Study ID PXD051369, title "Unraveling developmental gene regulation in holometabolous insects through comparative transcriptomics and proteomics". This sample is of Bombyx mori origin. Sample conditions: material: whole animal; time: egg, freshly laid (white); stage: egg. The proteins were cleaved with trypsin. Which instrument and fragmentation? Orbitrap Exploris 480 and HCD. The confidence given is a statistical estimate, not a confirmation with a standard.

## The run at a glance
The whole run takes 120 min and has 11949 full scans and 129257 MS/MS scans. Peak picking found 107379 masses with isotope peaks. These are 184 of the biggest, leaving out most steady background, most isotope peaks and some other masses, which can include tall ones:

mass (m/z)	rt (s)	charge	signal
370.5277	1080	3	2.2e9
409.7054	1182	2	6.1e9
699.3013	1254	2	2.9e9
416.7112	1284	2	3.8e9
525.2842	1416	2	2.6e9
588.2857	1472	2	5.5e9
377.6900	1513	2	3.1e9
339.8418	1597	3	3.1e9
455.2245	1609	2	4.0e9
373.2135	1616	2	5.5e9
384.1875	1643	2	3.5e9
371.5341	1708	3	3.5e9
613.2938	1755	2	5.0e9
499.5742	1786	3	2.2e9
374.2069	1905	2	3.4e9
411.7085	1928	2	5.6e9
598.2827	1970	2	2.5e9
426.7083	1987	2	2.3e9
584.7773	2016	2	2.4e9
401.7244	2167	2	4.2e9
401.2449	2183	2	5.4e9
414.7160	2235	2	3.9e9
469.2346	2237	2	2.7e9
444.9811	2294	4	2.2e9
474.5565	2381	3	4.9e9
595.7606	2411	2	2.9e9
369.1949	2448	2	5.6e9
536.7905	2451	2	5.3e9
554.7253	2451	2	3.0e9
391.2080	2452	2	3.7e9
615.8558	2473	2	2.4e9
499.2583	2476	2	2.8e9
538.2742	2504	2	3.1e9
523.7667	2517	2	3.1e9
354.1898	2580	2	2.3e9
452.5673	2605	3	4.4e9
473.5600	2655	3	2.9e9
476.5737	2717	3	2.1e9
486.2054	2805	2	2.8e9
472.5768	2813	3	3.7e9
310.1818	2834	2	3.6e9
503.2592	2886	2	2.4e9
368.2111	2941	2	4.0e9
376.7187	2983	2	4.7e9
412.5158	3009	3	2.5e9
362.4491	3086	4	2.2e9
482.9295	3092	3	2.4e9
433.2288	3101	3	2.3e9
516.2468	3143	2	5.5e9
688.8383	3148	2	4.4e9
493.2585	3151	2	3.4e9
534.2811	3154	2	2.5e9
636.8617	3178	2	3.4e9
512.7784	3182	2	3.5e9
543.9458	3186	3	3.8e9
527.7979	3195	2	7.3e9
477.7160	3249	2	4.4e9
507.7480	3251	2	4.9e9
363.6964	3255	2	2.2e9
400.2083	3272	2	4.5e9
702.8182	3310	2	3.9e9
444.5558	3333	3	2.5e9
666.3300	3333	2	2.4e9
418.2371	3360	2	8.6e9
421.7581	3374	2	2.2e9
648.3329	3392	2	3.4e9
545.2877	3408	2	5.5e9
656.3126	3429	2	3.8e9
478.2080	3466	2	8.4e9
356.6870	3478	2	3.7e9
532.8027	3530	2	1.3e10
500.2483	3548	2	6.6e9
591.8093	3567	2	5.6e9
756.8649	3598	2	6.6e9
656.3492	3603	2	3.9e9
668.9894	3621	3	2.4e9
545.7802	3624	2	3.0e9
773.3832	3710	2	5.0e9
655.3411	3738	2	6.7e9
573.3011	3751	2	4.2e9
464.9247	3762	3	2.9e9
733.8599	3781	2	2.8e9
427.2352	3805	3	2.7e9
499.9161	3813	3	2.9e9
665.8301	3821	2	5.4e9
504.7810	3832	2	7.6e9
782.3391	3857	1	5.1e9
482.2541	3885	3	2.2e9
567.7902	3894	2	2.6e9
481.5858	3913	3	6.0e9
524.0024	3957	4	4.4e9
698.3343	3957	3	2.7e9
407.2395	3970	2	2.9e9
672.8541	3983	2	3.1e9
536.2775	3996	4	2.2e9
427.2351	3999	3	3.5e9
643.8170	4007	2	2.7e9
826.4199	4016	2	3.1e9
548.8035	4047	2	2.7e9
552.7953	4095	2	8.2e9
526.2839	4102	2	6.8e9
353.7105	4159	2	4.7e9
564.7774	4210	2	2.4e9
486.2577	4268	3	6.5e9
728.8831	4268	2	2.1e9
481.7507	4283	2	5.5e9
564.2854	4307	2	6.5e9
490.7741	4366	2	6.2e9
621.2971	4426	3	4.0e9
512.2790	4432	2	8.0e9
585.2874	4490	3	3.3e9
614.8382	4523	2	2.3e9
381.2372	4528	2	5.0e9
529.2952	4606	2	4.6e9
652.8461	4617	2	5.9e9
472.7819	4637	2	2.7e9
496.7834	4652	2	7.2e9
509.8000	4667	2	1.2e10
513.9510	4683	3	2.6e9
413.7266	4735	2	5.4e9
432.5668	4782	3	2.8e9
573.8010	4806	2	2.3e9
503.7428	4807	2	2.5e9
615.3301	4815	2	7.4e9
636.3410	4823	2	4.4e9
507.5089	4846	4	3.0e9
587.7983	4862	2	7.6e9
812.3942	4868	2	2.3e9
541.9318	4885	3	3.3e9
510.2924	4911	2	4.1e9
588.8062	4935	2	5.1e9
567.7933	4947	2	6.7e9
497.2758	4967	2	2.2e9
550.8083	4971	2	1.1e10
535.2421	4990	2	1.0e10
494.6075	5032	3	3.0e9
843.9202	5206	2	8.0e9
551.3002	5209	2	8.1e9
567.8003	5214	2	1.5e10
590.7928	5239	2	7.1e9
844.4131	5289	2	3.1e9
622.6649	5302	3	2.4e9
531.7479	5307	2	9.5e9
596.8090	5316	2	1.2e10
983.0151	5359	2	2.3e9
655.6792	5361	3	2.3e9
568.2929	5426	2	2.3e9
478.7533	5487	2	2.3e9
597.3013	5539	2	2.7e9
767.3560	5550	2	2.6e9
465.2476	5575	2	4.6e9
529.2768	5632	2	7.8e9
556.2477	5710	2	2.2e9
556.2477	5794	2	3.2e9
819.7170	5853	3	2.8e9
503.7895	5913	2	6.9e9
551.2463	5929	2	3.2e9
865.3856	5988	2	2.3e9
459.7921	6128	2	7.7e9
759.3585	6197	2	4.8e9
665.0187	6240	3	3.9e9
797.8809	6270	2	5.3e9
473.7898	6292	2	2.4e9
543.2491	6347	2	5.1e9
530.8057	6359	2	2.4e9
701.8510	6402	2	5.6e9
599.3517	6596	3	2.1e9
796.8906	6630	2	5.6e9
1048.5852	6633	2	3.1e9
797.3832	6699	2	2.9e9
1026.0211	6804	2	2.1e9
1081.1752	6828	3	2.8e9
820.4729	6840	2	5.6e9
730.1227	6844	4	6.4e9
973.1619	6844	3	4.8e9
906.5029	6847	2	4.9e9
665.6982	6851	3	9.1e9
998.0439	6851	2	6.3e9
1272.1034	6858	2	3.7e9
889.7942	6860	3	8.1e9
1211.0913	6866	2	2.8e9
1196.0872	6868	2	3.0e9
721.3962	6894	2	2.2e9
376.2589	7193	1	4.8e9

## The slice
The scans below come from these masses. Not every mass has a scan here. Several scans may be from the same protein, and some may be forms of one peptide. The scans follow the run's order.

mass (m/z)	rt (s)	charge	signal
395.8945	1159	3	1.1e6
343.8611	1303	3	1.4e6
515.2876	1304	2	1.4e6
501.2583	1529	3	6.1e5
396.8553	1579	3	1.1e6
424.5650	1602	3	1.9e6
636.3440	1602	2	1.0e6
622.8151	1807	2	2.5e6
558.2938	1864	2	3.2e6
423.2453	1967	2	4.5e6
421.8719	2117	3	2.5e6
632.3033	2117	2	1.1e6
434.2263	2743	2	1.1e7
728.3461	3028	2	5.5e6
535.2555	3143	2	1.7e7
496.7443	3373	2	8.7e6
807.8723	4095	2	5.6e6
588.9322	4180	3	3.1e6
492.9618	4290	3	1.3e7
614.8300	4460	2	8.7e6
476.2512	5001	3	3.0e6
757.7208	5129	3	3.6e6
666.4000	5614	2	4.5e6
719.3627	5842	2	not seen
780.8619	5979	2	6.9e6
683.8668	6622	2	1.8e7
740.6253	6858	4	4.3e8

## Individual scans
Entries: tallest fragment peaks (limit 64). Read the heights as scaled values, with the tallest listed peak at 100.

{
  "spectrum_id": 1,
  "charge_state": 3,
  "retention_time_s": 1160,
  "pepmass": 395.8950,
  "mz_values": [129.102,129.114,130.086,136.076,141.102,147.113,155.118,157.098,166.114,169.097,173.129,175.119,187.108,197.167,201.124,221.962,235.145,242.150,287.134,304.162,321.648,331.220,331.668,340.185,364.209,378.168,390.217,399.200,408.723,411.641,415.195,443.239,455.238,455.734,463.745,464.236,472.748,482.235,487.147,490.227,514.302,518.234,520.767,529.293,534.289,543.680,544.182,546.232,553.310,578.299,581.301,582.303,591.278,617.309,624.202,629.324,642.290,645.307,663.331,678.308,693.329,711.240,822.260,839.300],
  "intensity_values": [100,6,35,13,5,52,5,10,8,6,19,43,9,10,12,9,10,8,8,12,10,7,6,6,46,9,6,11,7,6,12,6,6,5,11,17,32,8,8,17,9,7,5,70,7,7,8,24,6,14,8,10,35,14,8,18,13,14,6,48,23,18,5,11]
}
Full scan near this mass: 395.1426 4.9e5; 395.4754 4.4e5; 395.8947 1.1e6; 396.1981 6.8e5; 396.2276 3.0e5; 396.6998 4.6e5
Assignments: 175.119 is y1, 331.220 is y2, 166.114 is y2 2+, 408.723 is y6 2+, 472.748 is y7 2+, 529.293 is y8 2+, 443.239 is y3-NH3, 463.745 is y7-H2O 2+, 464.236 is y7-NH3 2+, 390.217 is parent-NH3 3+, 129.114 is R immonium
Candidate: KLQQEVERR [99%]

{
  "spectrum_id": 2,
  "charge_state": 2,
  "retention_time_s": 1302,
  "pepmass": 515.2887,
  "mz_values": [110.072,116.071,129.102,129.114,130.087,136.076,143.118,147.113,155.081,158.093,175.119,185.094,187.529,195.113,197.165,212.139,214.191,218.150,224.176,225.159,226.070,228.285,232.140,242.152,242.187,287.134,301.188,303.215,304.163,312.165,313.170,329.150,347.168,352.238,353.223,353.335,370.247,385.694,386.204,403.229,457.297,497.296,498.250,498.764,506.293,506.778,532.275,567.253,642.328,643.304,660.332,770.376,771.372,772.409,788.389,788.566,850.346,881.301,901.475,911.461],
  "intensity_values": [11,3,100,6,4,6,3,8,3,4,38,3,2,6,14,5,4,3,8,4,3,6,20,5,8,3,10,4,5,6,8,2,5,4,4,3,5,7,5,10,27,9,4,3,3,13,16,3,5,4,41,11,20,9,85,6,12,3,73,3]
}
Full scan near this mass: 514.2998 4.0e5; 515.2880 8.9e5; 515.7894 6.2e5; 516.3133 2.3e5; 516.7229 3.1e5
Assignments: 175.119 is y1, 304.163 is y2, 403.229 is y3, 532.275 is y4, 660.332 is y5, 788.389 is y6, 901.475 is y7, 242.187 is b2, 370.247 is b3, 158.093 is y1-NH3, 287.134 is y2-NH3, 386.204 is y3-NH3, 642.328 is y5-H2O, 643.304 is y5-NH3, 770.376 is y6-H2O, 771.372 is y6-NH3, 385.694 is y6-H2O 2+, 224.176 is b2-H2O, 225.159 is b2-NH3, 352.238 is b3-H2O, 353.223 is b3-NH3, 214.191 is a2, 506.778 is parent-NH3 2+, 242.152 is int(LQ), 129.114 is R immonium
Candidate: KLQQEVER [99%]

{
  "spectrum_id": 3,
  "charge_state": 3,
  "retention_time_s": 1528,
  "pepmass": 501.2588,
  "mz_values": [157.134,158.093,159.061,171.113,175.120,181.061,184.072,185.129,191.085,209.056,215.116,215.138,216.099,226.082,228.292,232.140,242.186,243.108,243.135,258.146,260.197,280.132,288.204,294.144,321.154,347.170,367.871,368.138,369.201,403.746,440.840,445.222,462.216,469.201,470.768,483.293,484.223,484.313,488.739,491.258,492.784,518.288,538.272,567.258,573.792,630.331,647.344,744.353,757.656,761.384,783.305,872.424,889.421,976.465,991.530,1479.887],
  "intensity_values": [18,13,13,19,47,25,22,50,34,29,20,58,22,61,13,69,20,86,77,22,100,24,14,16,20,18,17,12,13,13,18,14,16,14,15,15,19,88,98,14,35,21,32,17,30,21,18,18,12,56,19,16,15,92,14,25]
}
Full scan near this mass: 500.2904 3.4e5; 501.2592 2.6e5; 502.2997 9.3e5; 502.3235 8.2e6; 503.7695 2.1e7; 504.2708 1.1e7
Assignments: 518.288 is y4, 647.344 is y5, 761.384 is y6, 889.421 is y7, 445.222 is y7 2+, 976.465 is y8, 488.739 is y8 2+, 538.272 is y9 2+, 573.792 is y10 2+, 630.331 is y11 2+, 243.108 is b2, 258.146 is y2-H2O, 744.353 is y6-NH3, 872.424 is y7-NH3, 226.082 is b2-NH3, 215.116 is a2
Candidate: NQLAVSQNENKEK [99%]

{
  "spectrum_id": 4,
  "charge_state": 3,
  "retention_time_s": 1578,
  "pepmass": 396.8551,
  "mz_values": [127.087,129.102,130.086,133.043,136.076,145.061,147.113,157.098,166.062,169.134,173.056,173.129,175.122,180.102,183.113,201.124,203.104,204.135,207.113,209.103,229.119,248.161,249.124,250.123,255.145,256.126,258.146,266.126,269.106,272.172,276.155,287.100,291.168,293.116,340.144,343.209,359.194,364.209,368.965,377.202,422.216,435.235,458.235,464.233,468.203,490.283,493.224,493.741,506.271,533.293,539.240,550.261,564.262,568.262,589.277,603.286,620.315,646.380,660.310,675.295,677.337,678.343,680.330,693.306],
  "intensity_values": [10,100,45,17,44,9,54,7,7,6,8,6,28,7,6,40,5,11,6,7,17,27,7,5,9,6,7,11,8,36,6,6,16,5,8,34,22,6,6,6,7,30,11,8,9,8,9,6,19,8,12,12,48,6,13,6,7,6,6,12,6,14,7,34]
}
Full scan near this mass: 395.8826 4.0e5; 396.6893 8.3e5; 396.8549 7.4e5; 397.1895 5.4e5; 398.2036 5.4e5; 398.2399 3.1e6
Assignments: 147.113 is y1, 248.161 is y2, 377.202 is y3, 490.283 is y4, 493.741 is y8 2+, 340.144 is b3, 468.203 is b4, 539.240 is b5, 129.102 is y1-H2O, 130.086 is y1-NH3, 359.194 is y3-H2O, 180.102 is y3-H2O 2+, 133.043 is C(cam) immonium
Candidate: AMHQAC[Carbamidomethyl]IETK [99%]

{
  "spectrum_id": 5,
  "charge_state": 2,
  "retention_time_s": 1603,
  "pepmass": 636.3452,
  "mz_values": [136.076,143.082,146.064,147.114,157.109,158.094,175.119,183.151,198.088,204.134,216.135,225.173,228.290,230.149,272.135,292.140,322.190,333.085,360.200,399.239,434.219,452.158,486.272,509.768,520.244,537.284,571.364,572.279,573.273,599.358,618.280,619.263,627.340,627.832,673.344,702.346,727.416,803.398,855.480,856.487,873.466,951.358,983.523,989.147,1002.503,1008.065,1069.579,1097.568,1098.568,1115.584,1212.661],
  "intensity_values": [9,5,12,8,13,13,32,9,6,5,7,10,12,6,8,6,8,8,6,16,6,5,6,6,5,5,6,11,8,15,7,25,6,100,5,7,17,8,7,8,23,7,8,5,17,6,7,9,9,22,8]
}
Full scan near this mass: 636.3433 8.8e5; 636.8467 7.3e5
Assignments: 175.119 is y1, 673.344 is y5, 873.466 is y7, 1002.503 is y8, 1115.584 is y9, 399.239 is b3, 486.272 is b4, 599.358 is b5, 727.416 is b6, 855.480 is b7, 983.523 is b8, 1097.568 is b9, 157.109 is y1-H2O, 158.094 is y1-NH3, 272.135 is y2-NH3, 1098.568 is y9-NH3, 571.364 is a5, 1069.579 is a9, 627.340 is parent-H2O 2+, 627.832 is parent-NH3 2+, 856.487 is b7 isotope
Candidate: RIESLQQQNR [99%]

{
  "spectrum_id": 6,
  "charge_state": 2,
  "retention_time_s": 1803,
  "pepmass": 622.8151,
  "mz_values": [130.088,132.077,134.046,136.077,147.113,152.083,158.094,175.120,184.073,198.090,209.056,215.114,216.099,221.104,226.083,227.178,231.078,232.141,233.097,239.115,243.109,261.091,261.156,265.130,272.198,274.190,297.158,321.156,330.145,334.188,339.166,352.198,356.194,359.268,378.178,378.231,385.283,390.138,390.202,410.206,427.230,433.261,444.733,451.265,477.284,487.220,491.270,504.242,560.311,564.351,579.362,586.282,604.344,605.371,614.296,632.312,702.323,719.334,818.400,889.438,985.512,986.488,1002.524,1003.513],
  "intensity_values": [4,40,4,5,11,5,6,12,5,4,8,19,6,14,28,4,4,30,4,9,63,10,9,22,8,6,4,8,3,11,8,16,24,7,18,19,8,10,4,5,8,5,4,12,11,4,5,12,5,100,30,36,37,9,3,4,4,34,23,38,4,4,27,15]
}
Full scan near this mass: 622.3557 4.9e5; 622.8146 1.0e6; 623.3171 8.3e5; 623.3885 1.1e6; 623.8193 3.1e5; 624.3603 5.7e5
Against scan 3, this peptide measures about 257.14 Da lighter. The peaks in common include scan 3's b2. Moved by the same mass: scan 3's y4 to 261.156 (y2 here), y5 to 390.202 (y3 here), y6 to 504.242 (y4 here), y8 to 719.334 (y6 here).
Assignments: 147.113 is y1, 261.156 is y2, 390.202 is y3, 504.242 is y4, 719.334 is y6, 818.400 is y7, 889.438 is y8, 1002.524 is y9, 243.109 is b2, 356.194 is b3, 427.230 is b4, 130.088 is y1-NH3, 487.220 is y4-NH3, 226.083 is b2-NH3, 339.166 is b3-NH3, 410.206 is b4-NH3, 215.114 is a2
Candidate: NQLAVSQNENK [99%]

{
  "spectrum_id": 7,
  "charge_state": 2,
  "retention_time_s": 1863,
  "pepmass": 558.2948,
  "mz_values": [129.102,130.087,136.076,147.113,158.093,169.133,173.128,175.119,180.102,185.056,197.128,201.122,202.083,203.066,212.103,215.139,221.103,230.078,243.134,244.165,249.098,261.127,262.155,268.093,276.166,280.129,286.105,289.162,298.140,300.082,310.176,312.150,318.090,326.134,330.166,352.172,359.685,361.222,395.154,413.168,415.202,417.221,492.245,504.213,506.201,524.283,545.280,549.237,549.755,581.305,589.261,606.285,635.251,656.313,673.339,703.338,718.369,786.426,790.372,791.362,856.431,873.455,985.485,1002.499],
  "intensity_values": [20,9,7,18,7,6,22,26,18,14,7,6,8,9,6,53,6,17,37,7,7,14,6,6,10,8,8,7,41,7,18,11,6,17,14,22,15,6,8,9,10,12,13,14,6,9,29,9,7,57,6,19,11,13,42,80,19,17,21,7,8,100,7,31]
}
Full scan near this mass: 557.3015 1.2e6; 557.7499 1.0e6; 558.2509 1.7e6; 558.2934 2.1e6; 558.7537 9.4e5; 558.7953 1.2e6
Against scan 5, the neutral mass is about 156.10 Da lighter. The peaks in common include that scan's y1, y5, y7 and y8. Moved by the same mass: that scan's b3 to 243.134 (b2 here), b4 to 330.166 (b3 here).
Assignments: 175.119 is y1, 289.162 is y2, 417.221 is y3, 545.280 is y4, 673.339 is y5, 786.426 is y6, 873.455 is y7, 1002.499 is y8, 243.134 is b2, 330.166 is b3, 158.093 is y1-NH3, 656.313 is y5-NH3, 856.431 is y7-NH3, 215.139 is a2
Candidate: IESLQQQNR [99%]

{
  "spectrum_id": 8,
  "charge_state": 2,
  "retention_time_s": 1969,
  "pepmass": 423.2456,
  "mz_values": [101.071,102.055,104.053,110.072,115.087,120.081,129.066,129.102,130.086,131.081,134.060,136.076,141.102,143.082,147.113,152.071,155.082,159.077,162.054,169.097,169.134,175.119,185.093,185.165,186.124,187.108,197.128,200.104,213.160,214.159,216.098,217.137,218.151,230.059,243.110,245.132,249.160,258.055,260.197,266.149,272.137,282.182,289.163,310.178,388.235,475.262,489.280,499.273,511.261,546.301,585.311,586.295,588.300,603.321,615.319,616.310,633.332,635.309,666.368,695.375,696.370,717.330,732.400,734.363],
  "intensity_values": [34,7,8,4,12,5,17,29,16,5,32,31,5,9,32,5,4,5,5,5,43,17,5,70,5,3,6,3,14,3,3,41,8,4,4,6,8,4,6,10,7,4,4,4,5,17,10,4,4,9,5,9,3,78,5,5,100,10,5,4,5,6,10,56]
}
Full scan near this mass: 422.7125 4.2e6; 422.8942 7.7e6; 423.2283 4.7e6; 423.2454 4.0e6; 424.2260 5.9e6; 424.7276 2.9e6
Assignments: 175.119 is y1, 289.163 is y2, 475.262 is y4, 546.301 is y5, 633.332 is y6, 732.400 is y7, 213.160 is b2, 272.137 is y2-NH3, 615.319 is y6-H2O, 616.310 is y6-NH3, 282.182 is b3-H2O, 185.165 is a2
Candidate: LVSASVNR [99%]

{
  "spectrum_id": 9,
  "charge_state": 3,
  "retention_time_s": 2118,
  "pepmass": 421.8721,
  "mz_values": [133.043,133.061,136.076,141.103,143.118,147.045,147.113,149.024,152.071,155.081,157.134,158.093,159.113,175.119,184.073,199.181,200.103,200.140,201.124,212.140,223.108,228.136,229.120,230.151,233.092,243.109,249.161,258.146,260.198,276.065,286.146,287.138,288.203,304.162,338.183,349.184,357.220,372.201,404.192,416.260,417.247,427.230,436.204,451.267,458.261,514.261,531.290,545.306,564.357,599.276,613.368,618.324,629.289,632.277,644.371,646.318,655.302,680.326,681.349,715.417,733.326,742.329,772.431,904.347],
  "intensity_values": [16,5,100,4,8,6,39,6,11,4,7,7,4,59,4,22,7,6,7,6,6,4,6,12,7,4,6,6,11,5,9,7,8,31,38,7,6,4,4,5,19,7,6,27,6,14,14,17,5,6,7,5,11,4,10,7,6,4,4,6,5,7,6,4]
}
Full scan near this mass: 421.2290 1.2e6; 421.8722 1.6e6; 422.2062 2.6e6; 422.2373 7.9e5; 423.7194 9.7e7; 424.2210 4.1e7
Assignments: 175.119 is y1, 304.162 is y2, 417.247 is y3, 531.290 is y4, 646.318 is y5, 230.151 is b2, 458.261 is b4, 733.326 is b6, 158.093 is y1-NH3, 287.138 is y2-NH3, 514.261 is y4-NH3, 629.289 is y5-NH3, 904.347 is y7-NH3, 212.140 is b2-H2O, 133.043 is C(cam) immonium
Candidate: TKLDC[Carbamidomethyl]DNLER [99%]

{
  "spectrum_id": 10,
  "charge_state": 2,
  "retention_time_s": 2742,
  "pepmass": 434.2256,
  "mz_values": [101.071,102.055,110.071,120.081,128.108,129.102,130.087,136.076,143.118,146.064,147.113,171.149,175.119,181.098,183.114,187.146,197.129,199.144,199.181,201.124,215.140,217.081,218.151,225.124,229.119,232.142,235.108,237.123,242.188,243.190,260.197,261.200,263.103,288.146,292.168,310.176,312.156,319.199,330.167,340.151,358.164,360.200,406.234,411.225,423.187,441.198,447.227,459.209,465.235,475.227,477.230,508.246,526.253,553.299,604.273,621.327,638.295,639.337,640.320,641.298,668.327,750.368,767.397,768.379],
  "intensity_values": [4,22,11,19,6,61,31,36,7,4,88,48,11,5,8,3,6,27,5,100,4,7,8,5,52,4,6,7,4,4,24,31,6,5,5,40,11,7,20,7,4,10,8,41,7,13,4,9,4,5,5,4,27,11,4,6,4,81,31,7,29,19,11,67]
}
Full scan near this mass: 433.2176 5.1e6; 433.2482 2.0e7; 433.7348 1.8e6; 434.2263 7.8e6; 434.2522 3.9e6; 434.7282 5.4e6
Assignments: 147.113 is y1, 310.176 is y2, 411.225 is y3, 526.253 is y4, 639.337 is y5, 768.379 is y6, 229.119 is b2, 129.102 is y1-H2O, 130.087 is y1-NH3, 292.168 is y2-H2O, 508.246 is y4-H2O, 621.327 is y5-H2O, 750.368 is y6-H2O, 201.124 is a2, 217.081 is int(DT), 312.156 is int(LDT-H2O), 330.167 is int(LDT), 340.151 is int(ELD-H2O), 358.164 is int(ELD), 459.209 is int(ELDT), 102.055 is E immonium, 136.076 is Y immonium
Candidate: VELDTYK [99%]

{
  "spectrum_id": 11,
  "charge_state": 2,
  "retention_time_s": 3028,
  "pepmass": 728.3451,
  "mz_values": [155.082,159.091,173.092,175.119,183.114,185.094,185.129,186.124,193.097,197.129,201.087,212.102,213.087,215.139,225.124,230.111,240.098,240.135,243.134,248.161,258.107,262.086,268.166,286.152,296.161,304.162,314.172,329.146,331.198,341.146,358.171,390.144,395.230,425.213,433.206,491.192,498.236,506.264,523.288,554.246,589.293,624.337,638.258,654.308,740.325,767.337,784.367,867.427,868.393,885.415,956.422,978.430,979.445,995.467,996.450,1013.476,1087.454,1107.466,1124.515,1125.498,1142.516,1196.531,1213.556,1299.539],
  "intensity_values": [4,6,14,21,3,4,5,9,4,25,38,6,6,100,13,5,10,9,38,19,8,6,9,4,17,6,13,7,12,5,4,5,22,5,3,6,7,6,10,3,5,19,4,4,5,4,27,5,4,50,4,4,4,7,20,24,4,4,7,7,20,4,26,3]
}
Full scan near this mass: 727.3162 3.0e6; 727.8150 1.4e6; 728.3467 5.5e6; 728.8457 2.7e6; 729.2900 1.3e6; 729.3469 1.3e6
Assignments: 248.161 is y2, 395.230 is y3, 523.288 is y4, 624.337 is y5, 784.367 is y6, 885.415 is y7, 1013.476 is y8, 1142.516 is y9, 1213.556 is y10, 243.134 is b2, 314.172 is b3, 506.264 is y4-NH3, 767.337 is y6-NH3, 868.393 is y7-NH3, 995.467 is y8-H2O, 996.450 is y8-NH3, 498.236 is y8-H2O 2+, 1124.515 is y9-H2O, 1125.498 is y9-NH3, 1196.531 is y10-NH3, 225.124 is b2-H2O, 296.161 is b3-H2O, 554.246 is b5-NH3, 654.308 is b6-H2O, 215.139 is a2, 173.092 is int(AE-CO), 185.129 is int(LA), 201.087 is int(AE), 240.098 is int(EQ-H2O), 258.107 is int(EQ), 262.086 is int(TC[Carbamidomethyl]), 329.146 is int(AEQ), 390.144 is int(QTC[Carbamidomethyl]), 491.192 is int(QTC[Carbamidomethyl]T)
Candidate: ELAEQTC[Carbamidomethyl]TQFTK [99%]

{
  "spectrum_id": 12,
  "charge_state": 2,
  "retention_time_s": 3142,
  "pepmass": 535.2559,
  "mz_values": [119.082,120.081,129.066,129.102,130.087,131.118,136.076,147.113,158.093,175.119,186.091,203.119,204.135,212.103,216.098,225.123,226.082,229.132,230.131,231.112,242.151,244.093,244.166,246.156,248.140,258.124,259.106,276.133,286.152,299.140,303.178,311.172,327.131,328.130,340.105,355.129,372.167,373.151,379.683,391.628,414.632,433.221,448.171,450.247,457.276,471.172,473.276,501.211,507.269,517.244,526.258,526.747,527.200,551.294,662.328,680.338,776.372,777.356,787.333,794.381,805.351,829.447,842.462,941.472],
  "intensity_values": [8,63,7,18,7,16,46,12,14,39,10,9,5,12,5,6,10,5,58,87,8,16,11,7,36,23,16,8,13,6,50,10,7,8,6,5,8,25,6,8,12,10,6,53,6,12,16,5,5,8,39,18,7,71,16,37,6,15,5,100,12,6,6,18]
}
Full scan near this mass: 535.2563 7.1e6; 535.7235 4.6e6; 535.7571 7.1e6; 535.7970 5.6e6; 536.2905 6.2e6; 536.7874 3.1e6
Assignments: 175.119 is y1, 246.156 is y2, 303.178 is y3, 450.247 is y4, 551.294 is y5, 680.338 is y6, 794.381 is y7, 276.133 is b2, 158.093 is y1-NH3, 229.132 is y2-NH3, 286.152 is y3-NH3, 433.221 is y4-NH3, 662.328 is y6-H2O, 776.372 is y7-H2O, 777.356 is y7-NH3, 258.124 is b2-H2O, 259.106 is b2-NH3, 372.167 is b3-H2O, 373.151 is b3-NH3, 501.211 is b4-H2O, 248.140 is a2, 526.258 is parent-H2O 2+, 526.747 is parent-NH3 2+, 129.066 is int(GA), 216.098 is int(NE-CO), 226.082 is int(NE-H2O), 244.093 is int(NE), 120.081 is F immonium
Candidate: QFNETFGAR [99%]

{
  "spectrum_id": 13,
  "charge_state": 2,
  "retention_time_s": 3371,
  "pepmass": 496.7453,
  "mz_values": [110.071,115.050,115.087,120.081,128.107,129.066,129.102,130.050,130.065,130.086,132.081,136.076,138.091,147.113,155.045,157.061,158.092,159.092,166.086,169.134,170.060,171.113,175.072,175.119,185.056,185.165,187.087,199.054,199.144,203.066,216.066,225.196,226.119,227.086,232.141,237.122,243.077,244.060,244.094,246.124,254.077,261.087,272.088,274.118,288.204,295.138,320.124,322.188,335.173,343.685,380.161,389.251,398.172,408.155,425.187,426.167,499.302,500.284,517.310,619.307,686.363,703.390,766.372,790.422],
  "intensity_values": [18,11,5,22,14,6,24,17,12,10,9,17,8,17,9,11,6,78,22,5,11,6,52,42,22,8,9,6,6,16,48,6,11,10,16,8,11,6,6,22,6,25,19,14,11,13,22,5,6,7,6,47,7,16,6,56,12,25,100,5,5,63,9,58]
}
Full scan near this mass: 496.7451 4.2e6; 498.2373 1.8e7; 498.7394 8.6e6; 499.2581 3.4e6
Assignments: 175.119 is y1, 288.204 is y2, 389.251 is y3, 517.310 is y4, 703.390 is y5, 790.422 is y6, 203.066 is b2, 158.092 is y1-NH3, 499.302 is y4-H2O, 500.284 is y4-NH3, 686.363 is y5-NH3, 343.685 is y5-NH3 2+, 185.056 is b2-H2O, 272.088 is b3-H2O, 175.072 is a2, 246.124 is int(SW-CO), 274.118 is int(SW), 159.092 is W immonium
Candidate: DSSWQTLR [98%]

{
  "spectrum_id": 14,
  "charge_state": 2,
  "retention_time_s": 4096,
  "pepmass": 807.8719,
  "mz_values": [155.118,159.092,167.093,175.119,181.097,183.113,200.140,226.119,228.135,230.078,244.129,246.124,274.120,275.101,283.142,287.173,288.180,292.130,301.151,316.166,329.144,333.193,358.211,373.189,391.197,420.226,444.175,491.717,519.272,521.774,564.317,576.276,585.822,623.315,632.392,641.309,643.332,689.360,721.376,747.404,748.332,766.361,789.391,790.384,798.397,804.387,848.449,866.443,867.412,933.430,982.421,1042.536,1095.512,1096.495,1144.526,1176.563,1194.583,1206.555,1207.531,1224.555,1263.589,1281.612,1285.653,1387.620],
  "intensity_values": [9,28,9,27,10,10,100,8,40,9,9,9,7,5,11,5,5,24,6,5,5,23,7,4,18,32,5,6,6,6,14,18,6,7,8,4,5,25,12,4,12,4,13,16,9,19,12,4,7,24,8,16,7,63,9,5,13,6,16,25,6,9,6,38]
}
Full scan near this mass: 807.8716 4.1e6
Assignments: 175.119 is y1, 576.276 is y5, 689.360 is y6, 804.387 is y7, 933.430 is y8, 1387.620 is y11, 228.135 is b2, 391.197 is b3, 1096.495 is b9, 1224.555 is b10, 373.189 is b3-H2O, 1206.555 is b10-H2O, 1207.531 is b10-NH3, 200.140 is a2, 292.130 is int(YQ)
Candidate: NIYQYEDLGQTDR [99%]

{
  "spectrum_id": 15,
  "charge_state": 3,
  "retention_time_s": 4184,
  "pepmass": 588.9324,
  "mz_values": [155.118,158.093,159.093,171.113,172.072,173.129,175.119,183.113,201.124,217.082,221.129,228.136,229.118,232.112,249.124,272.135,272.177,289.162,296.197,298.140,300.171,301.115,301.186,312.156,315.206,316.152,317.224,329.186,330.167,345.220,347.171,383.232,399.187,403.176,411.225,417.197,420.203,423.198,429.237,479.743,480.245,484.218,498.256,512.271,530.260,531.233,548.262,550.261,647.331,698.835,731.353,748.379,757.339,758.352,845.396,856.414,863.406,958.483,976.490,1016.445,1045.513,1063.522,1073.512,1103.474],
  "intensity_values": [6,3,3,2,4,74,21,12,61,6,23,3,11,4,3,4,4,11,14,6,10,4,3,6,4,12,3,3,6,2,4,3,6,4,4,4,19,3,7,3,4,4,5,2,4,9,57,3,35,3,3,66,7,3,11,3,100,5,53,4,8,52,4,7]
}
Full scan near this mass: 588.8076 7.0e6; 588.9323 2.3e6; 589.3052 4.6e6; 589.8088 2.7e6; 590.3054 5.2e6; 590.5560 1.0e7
Assignments: 175.119 is y1, 347.171 is y3, 757.339 is y6, 856.414 is y7, 1016.445 is y8, 1103.474 is y9, 249.124 is b2, 158.093 is y1-NH3, 272.135 is y2-H2O, 221.129 is a2
Candidate: TFGNELSC[Carbamidomethyl]VC[Carbamidomethyl]LHGDR [90%]
Looks chimeric with: LSLDTVQMNR, 2+, precursor 588.81. Ions: 201.124 is b2, 289.162 is y2, 420.203 is y3, 429.237 is b4, 548.262 is y4, 647.331 is y5, 748.379 is y6, 863.406 is y7, 976.490 is y8, 1063.522 is y9

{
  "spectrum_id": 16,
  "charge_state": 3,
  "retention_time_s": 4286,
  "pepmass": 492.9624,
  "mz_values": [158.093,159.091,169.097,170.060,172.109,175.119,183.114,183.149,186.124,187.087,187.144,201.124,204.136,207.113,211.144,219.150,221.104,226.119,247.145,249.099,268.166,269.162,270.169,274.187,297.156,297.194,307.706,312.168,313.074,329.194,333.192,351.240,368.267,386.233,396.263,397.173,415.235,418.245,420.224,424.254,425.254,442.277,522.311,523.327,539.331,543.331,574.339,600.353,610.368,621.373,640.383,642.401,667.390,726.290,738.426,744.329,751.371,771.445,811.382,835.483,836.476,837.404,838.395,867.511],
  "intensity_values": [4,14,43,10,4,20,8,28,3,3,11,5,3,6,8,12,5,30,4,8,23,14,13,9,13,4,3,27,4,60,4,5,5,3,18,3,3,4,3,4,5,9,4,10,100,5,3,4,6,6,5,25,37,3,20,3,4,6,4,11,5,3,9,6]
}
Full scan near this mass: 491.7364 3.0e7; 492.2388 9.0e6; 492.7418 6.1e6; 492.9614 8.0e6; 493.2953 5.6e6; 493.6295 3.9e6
Assignments: 175.119 is y1, 329.194 is y3, 442.277 is y4, 539.331 is y5, 270.169 is y5 2+, 610.368 is y6, 667.390 is y7, 738.426 is y8, 835.483 is y9, 418.245 is y9 2+, 247.145 is b2, 543.331 is b5, 642.401 is b6, 867.511 is b9, 158.093 is y1-NH3, 312.168 is y3-NH3, 425.254 is y4-NH3, 219.150 is a2, 169.097 is int(PA), 183.149 is int(PL-CO), 211.144 is int(PL), 226.119 is int(PAG), 268.166 is int(PAV), 297.156 is int(PAGA), 297.194 is int(KPA), 396.263 is int(VKPA)
Candidate: FVKPAVPAGAPLPGR [99%]

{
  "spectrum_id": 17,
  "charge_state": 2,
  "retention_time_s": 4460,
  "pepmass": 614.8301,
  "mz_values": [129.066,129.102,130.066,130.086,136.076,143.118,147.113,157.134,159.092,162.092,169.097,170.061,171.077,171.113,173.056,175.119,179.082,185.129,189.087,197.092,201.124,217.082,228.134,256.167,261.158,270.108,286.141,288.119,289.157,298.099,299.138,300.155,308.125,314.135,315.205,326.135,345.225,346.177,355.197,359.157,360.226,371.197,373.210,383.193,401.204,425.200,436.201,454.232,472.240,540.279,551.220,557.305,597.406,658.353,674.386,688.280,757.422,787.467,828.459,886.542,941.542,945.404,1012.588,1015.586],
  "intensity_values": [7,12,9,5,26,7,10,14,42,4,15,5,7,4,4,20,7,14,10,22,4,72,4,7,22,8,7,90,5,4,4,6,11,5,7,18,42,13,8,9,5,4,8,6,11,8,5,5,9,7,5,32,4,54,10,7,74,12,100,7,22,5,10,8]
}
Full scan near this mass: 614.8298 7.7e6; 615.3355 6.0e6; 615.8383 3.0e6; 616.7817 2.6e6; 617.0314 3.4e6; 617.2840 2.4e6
Assignments: 175.119 is y1, 345.225 is y3, 557.305 is y5, 658.353 is y6, 757.422 is y7, 828.459 is y8, 941.542 is y9, 1012.588 is y10, 217.082 is b2, 288.119 is b3, 401.204 is b4, 472.240 is b5, 540.279 is y5-NH3, 270.108 is b3-H2O, 383.193 is b4-H2O, 454.232 is b5-H2O, 189.087 is a2, 373.210 is a4, 143.118 is int(AV-CO), 157.134 is int(AL-CO), 171.113 is int(AV), 173.056 is int(DG), 185.129 is int(AL), 201.124 is int(VT), 256.167 is int(ALA), 286.141 is int(DGL), 300.155 is int(DAL), 314.135 is int(TPD)
Candidate: TDALAVTPDGLR [99%]

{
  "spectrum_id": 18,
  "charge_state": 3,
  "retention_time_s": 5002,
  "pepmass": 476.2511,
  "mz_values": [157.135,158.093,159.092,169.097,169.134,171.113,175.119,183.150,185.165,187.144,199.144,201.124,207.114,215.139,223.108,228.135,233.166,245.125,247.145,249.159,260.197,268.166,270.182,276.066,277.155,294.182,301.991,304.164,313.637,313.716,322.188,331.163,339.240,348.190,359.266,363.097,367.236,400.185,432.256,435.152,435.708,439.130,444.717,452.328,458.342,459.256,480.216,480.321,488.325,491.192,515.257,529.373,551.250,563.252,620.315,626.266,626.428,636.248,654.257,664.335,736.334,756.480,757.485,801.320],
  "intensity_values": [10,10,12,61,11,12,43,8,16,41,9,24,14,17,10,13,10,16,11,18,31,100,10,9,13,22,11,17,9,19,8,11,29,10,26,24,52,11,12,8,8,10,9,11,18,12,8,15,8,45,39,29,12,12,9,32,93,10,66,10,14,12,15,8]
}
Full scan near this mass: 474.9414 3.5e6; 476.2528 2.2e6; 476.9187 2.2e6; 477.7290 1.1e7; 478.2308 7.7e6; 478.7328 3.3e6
Assignments: 260.197 is y2, 359.266 is y3, 458.342 is y4, 529.373 is y5, 626.428 is y6, 313.716 is y6 2+, 331.163 is b3, 491.192 is b4, 654.257 is b5, 801.320 is b6, 756.480 is y7-NH3, 636.248 is b5-H2O, 626.266 is a5, 268.166 is int(PAV), 270.182 is int(AVV), 363.097 is int(SDC[Carbamidomethyl]), 367.236 is int(PAVV), 439.130 is int(DC[Carbamidomethyl]Y), 480.321 is int(PAVVL)
Candidate: KSDC[Carbamidomethyl]YFPAVVLK [99%]

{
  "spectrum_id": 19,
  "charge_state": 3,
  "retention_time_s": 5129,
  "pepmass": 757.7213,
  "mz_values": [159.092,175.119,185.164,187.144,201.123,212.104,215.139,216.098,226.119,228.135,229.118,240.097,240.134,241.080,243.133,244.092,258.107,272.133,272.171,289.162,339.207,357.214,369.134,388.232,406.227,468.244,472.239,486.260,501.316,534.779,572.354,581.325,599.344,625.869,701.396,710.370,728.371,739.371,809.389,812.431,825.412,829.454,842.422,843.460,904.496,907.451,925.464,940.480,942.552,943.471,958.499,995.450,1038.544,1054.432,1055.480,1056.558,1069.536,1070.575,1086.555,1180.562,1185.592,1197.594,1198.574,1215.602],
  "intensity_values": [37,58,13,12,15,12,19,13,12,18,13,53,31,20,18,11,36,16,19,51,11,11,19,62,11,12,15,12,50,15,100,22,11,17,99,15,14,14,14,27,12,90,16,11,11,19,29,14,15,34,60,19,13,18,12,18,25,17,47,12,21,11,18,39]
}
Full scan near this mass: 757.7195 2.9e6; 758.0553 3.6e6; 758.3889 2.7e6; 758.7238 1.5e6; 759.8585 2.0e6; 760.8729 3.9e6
Assignments: 175.119 is y1, 289.162 is y2, 388.232 is y3, 501.316 is y4, 572.354 is y5, 701.396 is y6, 829.454 is y7, 958.499 is y8, 1086.555 is y9, 1215.602 is y10, 357.214 is b3, 486.260 is b4, 599.344 is b5, 842.422 is b7, 943.471 is b8, 472.239 is b8 2+, 1056.558 is b9, 1185.592 is b10, 272.133 is y2-NH3, 812.431 is y7-NH3, 406.227 is y7-H2O 2+, 940.480 is y8-H2O, 1069.536 is y9-NH3, 534.779 is y9-H2O 2+, 1197.594 is y10-H2O, 1198.574 is y10-NH3, 240.134 is b2-H2O, 339.207 is b3-H2O, 468.244 is b4-H2O, 581.325 is b5-H2O, 710.370 is b6-H2O, 925.464 is b8-H2O, 1038.544 is b9-H2O, 187.144 is int(TL-CO), 201.123 is int(VE-CO), 215.139 is int(TL), 216.098 is int(NT), 229.118 is int(VE), 240.097 is int(EQ-H2O), 243.133 is int(EL), 244.092 is int(EN), 258.107 is int(EQ)
Candidate: EKVELENTLEQEQEALVNR [99%]

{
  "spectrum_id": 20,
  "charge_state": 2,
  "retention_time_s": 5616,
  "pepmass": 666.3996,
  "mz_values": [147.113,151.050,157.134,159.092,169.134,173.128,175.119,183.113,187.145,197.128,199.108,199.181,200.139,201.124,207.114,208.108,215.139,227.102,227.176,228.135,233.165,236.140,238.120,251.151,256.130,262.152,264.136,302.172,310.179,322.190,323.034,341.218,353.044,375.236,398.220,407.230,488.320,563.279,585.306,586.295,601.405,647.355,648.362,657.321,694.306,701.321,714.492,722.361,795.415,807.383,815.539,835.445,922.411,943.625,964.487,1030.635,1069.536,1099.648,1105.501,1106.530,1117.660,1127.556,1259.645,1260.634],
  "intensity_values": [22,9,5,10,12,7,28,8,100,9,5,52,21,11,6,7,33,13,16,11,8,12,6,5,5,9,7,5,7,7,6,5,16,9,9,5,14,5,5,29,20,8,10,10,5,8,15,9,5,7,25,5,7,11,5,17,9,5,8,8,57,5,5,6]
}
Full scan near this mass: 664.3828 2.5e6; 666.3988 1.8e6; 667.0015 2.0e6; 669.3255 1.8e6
Assignments: 175.119 is y1, 262.152 is y2, 375.236 is y3, 488.320 is y4, 601.405 is y5, 714.492 is y6, 815.539 is y7, 1030.635 is y9, 1117.660 is y10, 215.139 is b2, 302.172 is b3, 1099.648 is y10-H2O, 197.128 is b2-H2O, 187.145 is a2, 173.128 is int(LS-CO), 183.113 is int(LS-H2O), 199.181 is int(II-CO), 201.124 is int(LS), 227.176 is int(II)
Candidate: TLSSQTIILLSR [99%]

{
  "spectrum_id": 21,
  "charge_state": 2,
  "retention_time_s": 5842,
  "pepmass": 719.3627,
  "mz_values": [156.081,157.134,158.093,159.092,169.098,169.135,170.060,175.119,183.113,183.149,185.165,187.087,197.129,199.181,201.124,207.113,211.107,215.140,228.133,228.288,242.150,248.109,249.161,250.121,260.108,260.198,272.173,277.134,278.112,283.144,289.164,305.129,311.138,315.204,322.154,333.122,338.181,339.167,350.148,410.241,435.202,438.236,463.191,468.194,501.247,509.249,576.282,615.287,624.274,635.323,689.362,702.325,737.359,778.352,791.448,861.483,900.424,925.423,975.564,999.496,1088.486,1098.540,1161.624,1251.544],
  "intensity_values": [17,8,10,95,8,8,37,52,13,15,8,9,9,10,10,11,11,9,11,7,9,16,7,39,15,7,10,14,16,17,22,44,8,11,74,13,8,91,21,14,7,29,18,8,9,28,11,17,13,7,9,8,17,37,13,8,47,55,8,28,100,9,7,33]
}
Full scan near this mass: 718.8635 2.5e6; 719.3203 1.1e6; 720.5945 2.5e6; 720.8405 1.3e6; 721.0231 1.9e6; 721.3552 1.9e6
Assignments: none made
Candidate: no confident match
Seems to contain ions of: WYYFYNYYR, 2+, precursor 719.31. Ions: 175.119 is y1, 338.181 is y2, 350.148 is b2, 501.247 is y3, 615.287 is y4, 778.352 is y5, 925.423 is y6, 1088.486 is y7, 1251.544 is y8

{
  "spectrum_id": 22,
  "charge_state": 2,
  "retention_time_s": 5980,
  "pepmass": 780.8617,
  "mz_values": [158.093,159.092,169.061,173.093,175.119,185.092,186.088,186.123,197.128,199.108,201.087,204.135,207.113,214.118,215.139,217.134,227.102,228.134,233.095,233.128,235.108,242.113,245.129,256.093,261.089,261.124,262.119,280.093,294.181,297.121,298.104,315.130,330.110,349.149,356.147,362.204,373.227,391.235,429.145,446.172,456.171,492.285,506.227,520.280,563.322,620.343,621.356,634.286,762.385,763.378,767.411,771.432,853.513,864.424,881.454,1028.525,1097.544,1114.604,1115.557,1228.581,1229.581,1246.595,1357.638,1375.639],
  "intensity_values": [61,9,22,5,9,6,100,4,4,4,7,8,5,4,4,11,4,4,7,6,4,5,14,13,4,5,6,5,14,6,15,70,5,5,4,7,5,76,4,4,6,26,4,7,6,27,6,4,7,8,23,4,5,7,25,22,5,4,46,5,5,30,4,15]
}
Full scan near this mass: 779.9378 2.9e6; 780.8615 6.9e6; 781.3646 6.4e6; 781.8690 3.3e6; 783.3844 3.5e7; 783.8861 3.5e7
Assignments: 294.181 is y2, 391.235 is y3, 492.285 is y4, 563.322 is y5, 620.343 is y6, 767.411 is y7, 881.454 is y8, 1028.525 is y9, 1115.557 is y10, 1246.595 is y11, 1375.639 is y12, 186.088 is b2, 315.130 is b3, 446.172 is b4, 373.227 is y3-H2O, 864.424 is y8-NH3, 1097.544 is y10-H2O, 1228.581 is y11-H2O, 1229.581 is y11-NH3, 1357.638 is y12-H2O, 169.061 is b2-NH3, 297.121 is b3-H2O, 298.104 is b3-NH3, 429.145 is b4-NH3, 158.093 is a2, 173.093 is int(AT), 199.108 is int(TP), 201.087 is int(AE), 207.113 is int(SF-CO), 217.134 is int(PF-CO), 233.095 is int(EM-CO), 235.108 is int(SF), 245.129 is int(PF), 261.089 is int(EM), 262.119 is int(FN), 349.149 is int(SFN)
Candidate: NAEMSFNFGATPFK [99%]

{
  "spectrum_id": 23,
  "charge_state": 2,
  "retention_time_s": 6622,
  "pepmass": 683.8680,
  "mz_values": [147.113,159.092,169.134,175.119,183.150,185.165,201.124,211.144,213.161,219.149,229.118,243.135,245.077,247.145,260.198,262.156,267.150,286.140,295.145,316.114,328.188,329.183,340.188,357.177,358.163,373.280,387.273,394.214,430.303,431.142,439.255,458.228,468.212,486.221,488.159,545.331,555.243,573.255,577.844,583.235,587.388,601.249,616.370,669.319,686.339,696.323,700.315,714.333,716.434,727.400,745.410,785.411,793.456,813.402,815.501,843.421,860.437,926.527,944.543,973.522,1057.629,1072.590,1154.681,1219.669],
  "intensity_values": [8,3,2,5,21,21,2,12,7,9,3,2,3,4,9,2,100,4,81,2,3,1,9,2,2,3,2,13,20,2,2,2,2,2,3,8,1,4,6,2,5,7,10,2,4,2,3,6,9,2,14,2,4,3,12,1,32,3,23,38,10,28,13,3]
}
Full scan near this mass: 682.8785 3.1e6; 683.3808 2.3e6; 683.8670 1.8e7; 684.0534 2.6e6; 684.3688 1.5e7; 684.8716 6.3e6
Assignments: 147.113 is y1, 260.198 is y2, 373.280 is y3, 430.303 is y4, 545.331 is y5, 616.370 is y6, 745.410 is y7, 860.437 is y8, 973.522 is y9, 1072.590 is y10, 1219.669 is y11, 295.145 is b2, 394.214 is b3, 727.400 is y7-H2O, 267.150 is a2, 185.165 is int(VL-CO), 201.124 is int(LD-CO), 213.161 is int(VL), 219.149 is int(FV-CO), 229.118 is int(LD), 245.077 is int(DE), 247.145 is int(FV), 286.140 is int(DGL), 316.114 is int(DEA), 328.188 is int(VLD), 357.177 is int(ADGL), 358.163 is int(LDE), 431.142 is int(DEAD)
Candidate: FFVLDEADGLLK [99%]

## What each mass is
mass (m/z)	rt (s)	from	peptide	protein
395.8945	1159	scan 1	KLQQEVERR	Coiled-coil domain-containing protein 6 (A0A8R2R6V8)
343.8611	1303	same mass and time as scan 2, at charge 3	KLQQEVER	Coiled-coil domain-containing protein 6 (A0A8R2R6V8)
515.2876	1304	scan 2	KLQQEVER	Coiled-coil domain-containing protein 6 (A0A8R2R6V8)
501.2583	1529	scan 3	NQLAVSQNENKEK	Coiled-coil domain-containing protein 6 (A0A8R2R6V8)
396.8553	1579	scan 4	AMHQAC[Carbamidomethyl]IETK	Ku domain-containing protein (A0A8R2AGD4)
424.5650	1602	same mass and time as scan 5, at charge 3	RIESLQQQNR	Coiled-coil domain-containing protein 6 (A0A8R2R6V8)
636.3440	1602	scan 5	RIESLQQQNR	Coiled-coil domain-containing protein 6 (A0A8R2R6V8)
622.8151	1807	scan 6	NQLAVSQNENK	Coiled-coil domain-containing protein 6 (A0A8R2R6V8)
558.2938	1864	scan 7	IESLQQQNR	Coiled-coil domain-containing protein 6 (A0A8R2R6V8)
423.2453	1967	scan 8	LVSASVNR	BTB domain-containing protein (A0A8R2HMS0)
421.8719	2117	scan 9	TKLDC[Carbamidomethyl]DNLER	ATP-dependent RNA helicase (A0A8R2QYR7)
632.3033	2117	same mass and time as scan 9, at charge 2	TKLDC[Carbamidomethyl]DNLER	ATP-dependent RNA helicase (A0A8R2QYR7)
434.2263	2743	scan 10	VELDTYK	Coiled-coil domain-containing protein 6 (A0A8R2R6V8)
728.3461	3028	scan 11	ELAEQTC[Carbamidomethyl]TQFTK	ATP-dependent RNA helicase (A0A8R2QYR7)
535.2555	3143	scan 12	QFNETFGAR	Coiled-coil domain-containing protein 6 (A0A8R2R6V8)
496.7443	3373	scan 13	DSSWQTLR	ATP-dependent RNA helicase (A0A8R2QYR7)
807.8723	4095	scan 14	NIYQYEDLGQTDR	BTB domain-containing protein (A0A8R2HMS0)
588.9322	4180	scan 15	TFGNELSC[Carbamidomethyl]VC[Carbamidomethyl]LHGDR	ATP-dependent RNA helicase (A0A8R2QYR7)
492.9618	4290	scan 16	FVKPAVPAGAPLPGR	Coiled-coil domain-containing protein 6 (A0A8R2R6V8)
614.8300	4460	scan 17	TDALAVTPDGLR	ATP-dependent RNA helicase (A0A8R2QYR7)
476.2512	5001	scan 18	KSDC[Carbamidomethyl]YFPAVVLK	ATP-dependent RNA helicase (A0A8R2QYR7)
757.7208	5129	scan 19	EKVELENTLEQEQEALVNR	Coiled-coil domain-containing protein 6 (A0A8R2R6V8)
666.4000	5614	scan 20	TLSSQTIILLSR	Ku domain-containing protein (A0A8R2AGD4)
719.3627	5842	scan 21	unknown	-
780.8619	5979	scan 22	NAEMSFNFGATPFK	ATP-dependent RNA helicase (A0A8R2QYR7)
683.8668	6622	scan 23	FFVLDEADGLLK	ATP-dependent RNA helicase (A0A8R2QYR7)
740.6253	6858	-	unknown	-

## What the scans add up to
- Scans 1, 2, 3, 5, 6, 7, 10, 12, 16 and 19: 10 peptides of Coiled-coil domain-containing protein 6 (A0A8R2R6V8). These scans cover residues 43-52, 56-62, 179-197, 254-266, 287-295, 316-324 and 368-382 of its 405 residues.
- Scans 4 and 20: 2 peptides of Ku domain-containing protein (A0A8R2AGD4). These scans cover residues 126-137 and 360-369 of its 580 residues.
- Scans 8 and 14: 2 peptides of BTB domain-containing protein (A0A8R2HMS0). These scans cover residues 298-305 and 468-480 of its 614 residues.
- Scans 9, 11, 13, 15, 17, 18, 22 and 23: 8 peptides of ATP-dependent RNA helicase (A0A8R2QYR7). These scans cover residues 95-106, 220-245, 293-304, 362-373, 449-456, 510-519 and 523-537 of its 728 residues.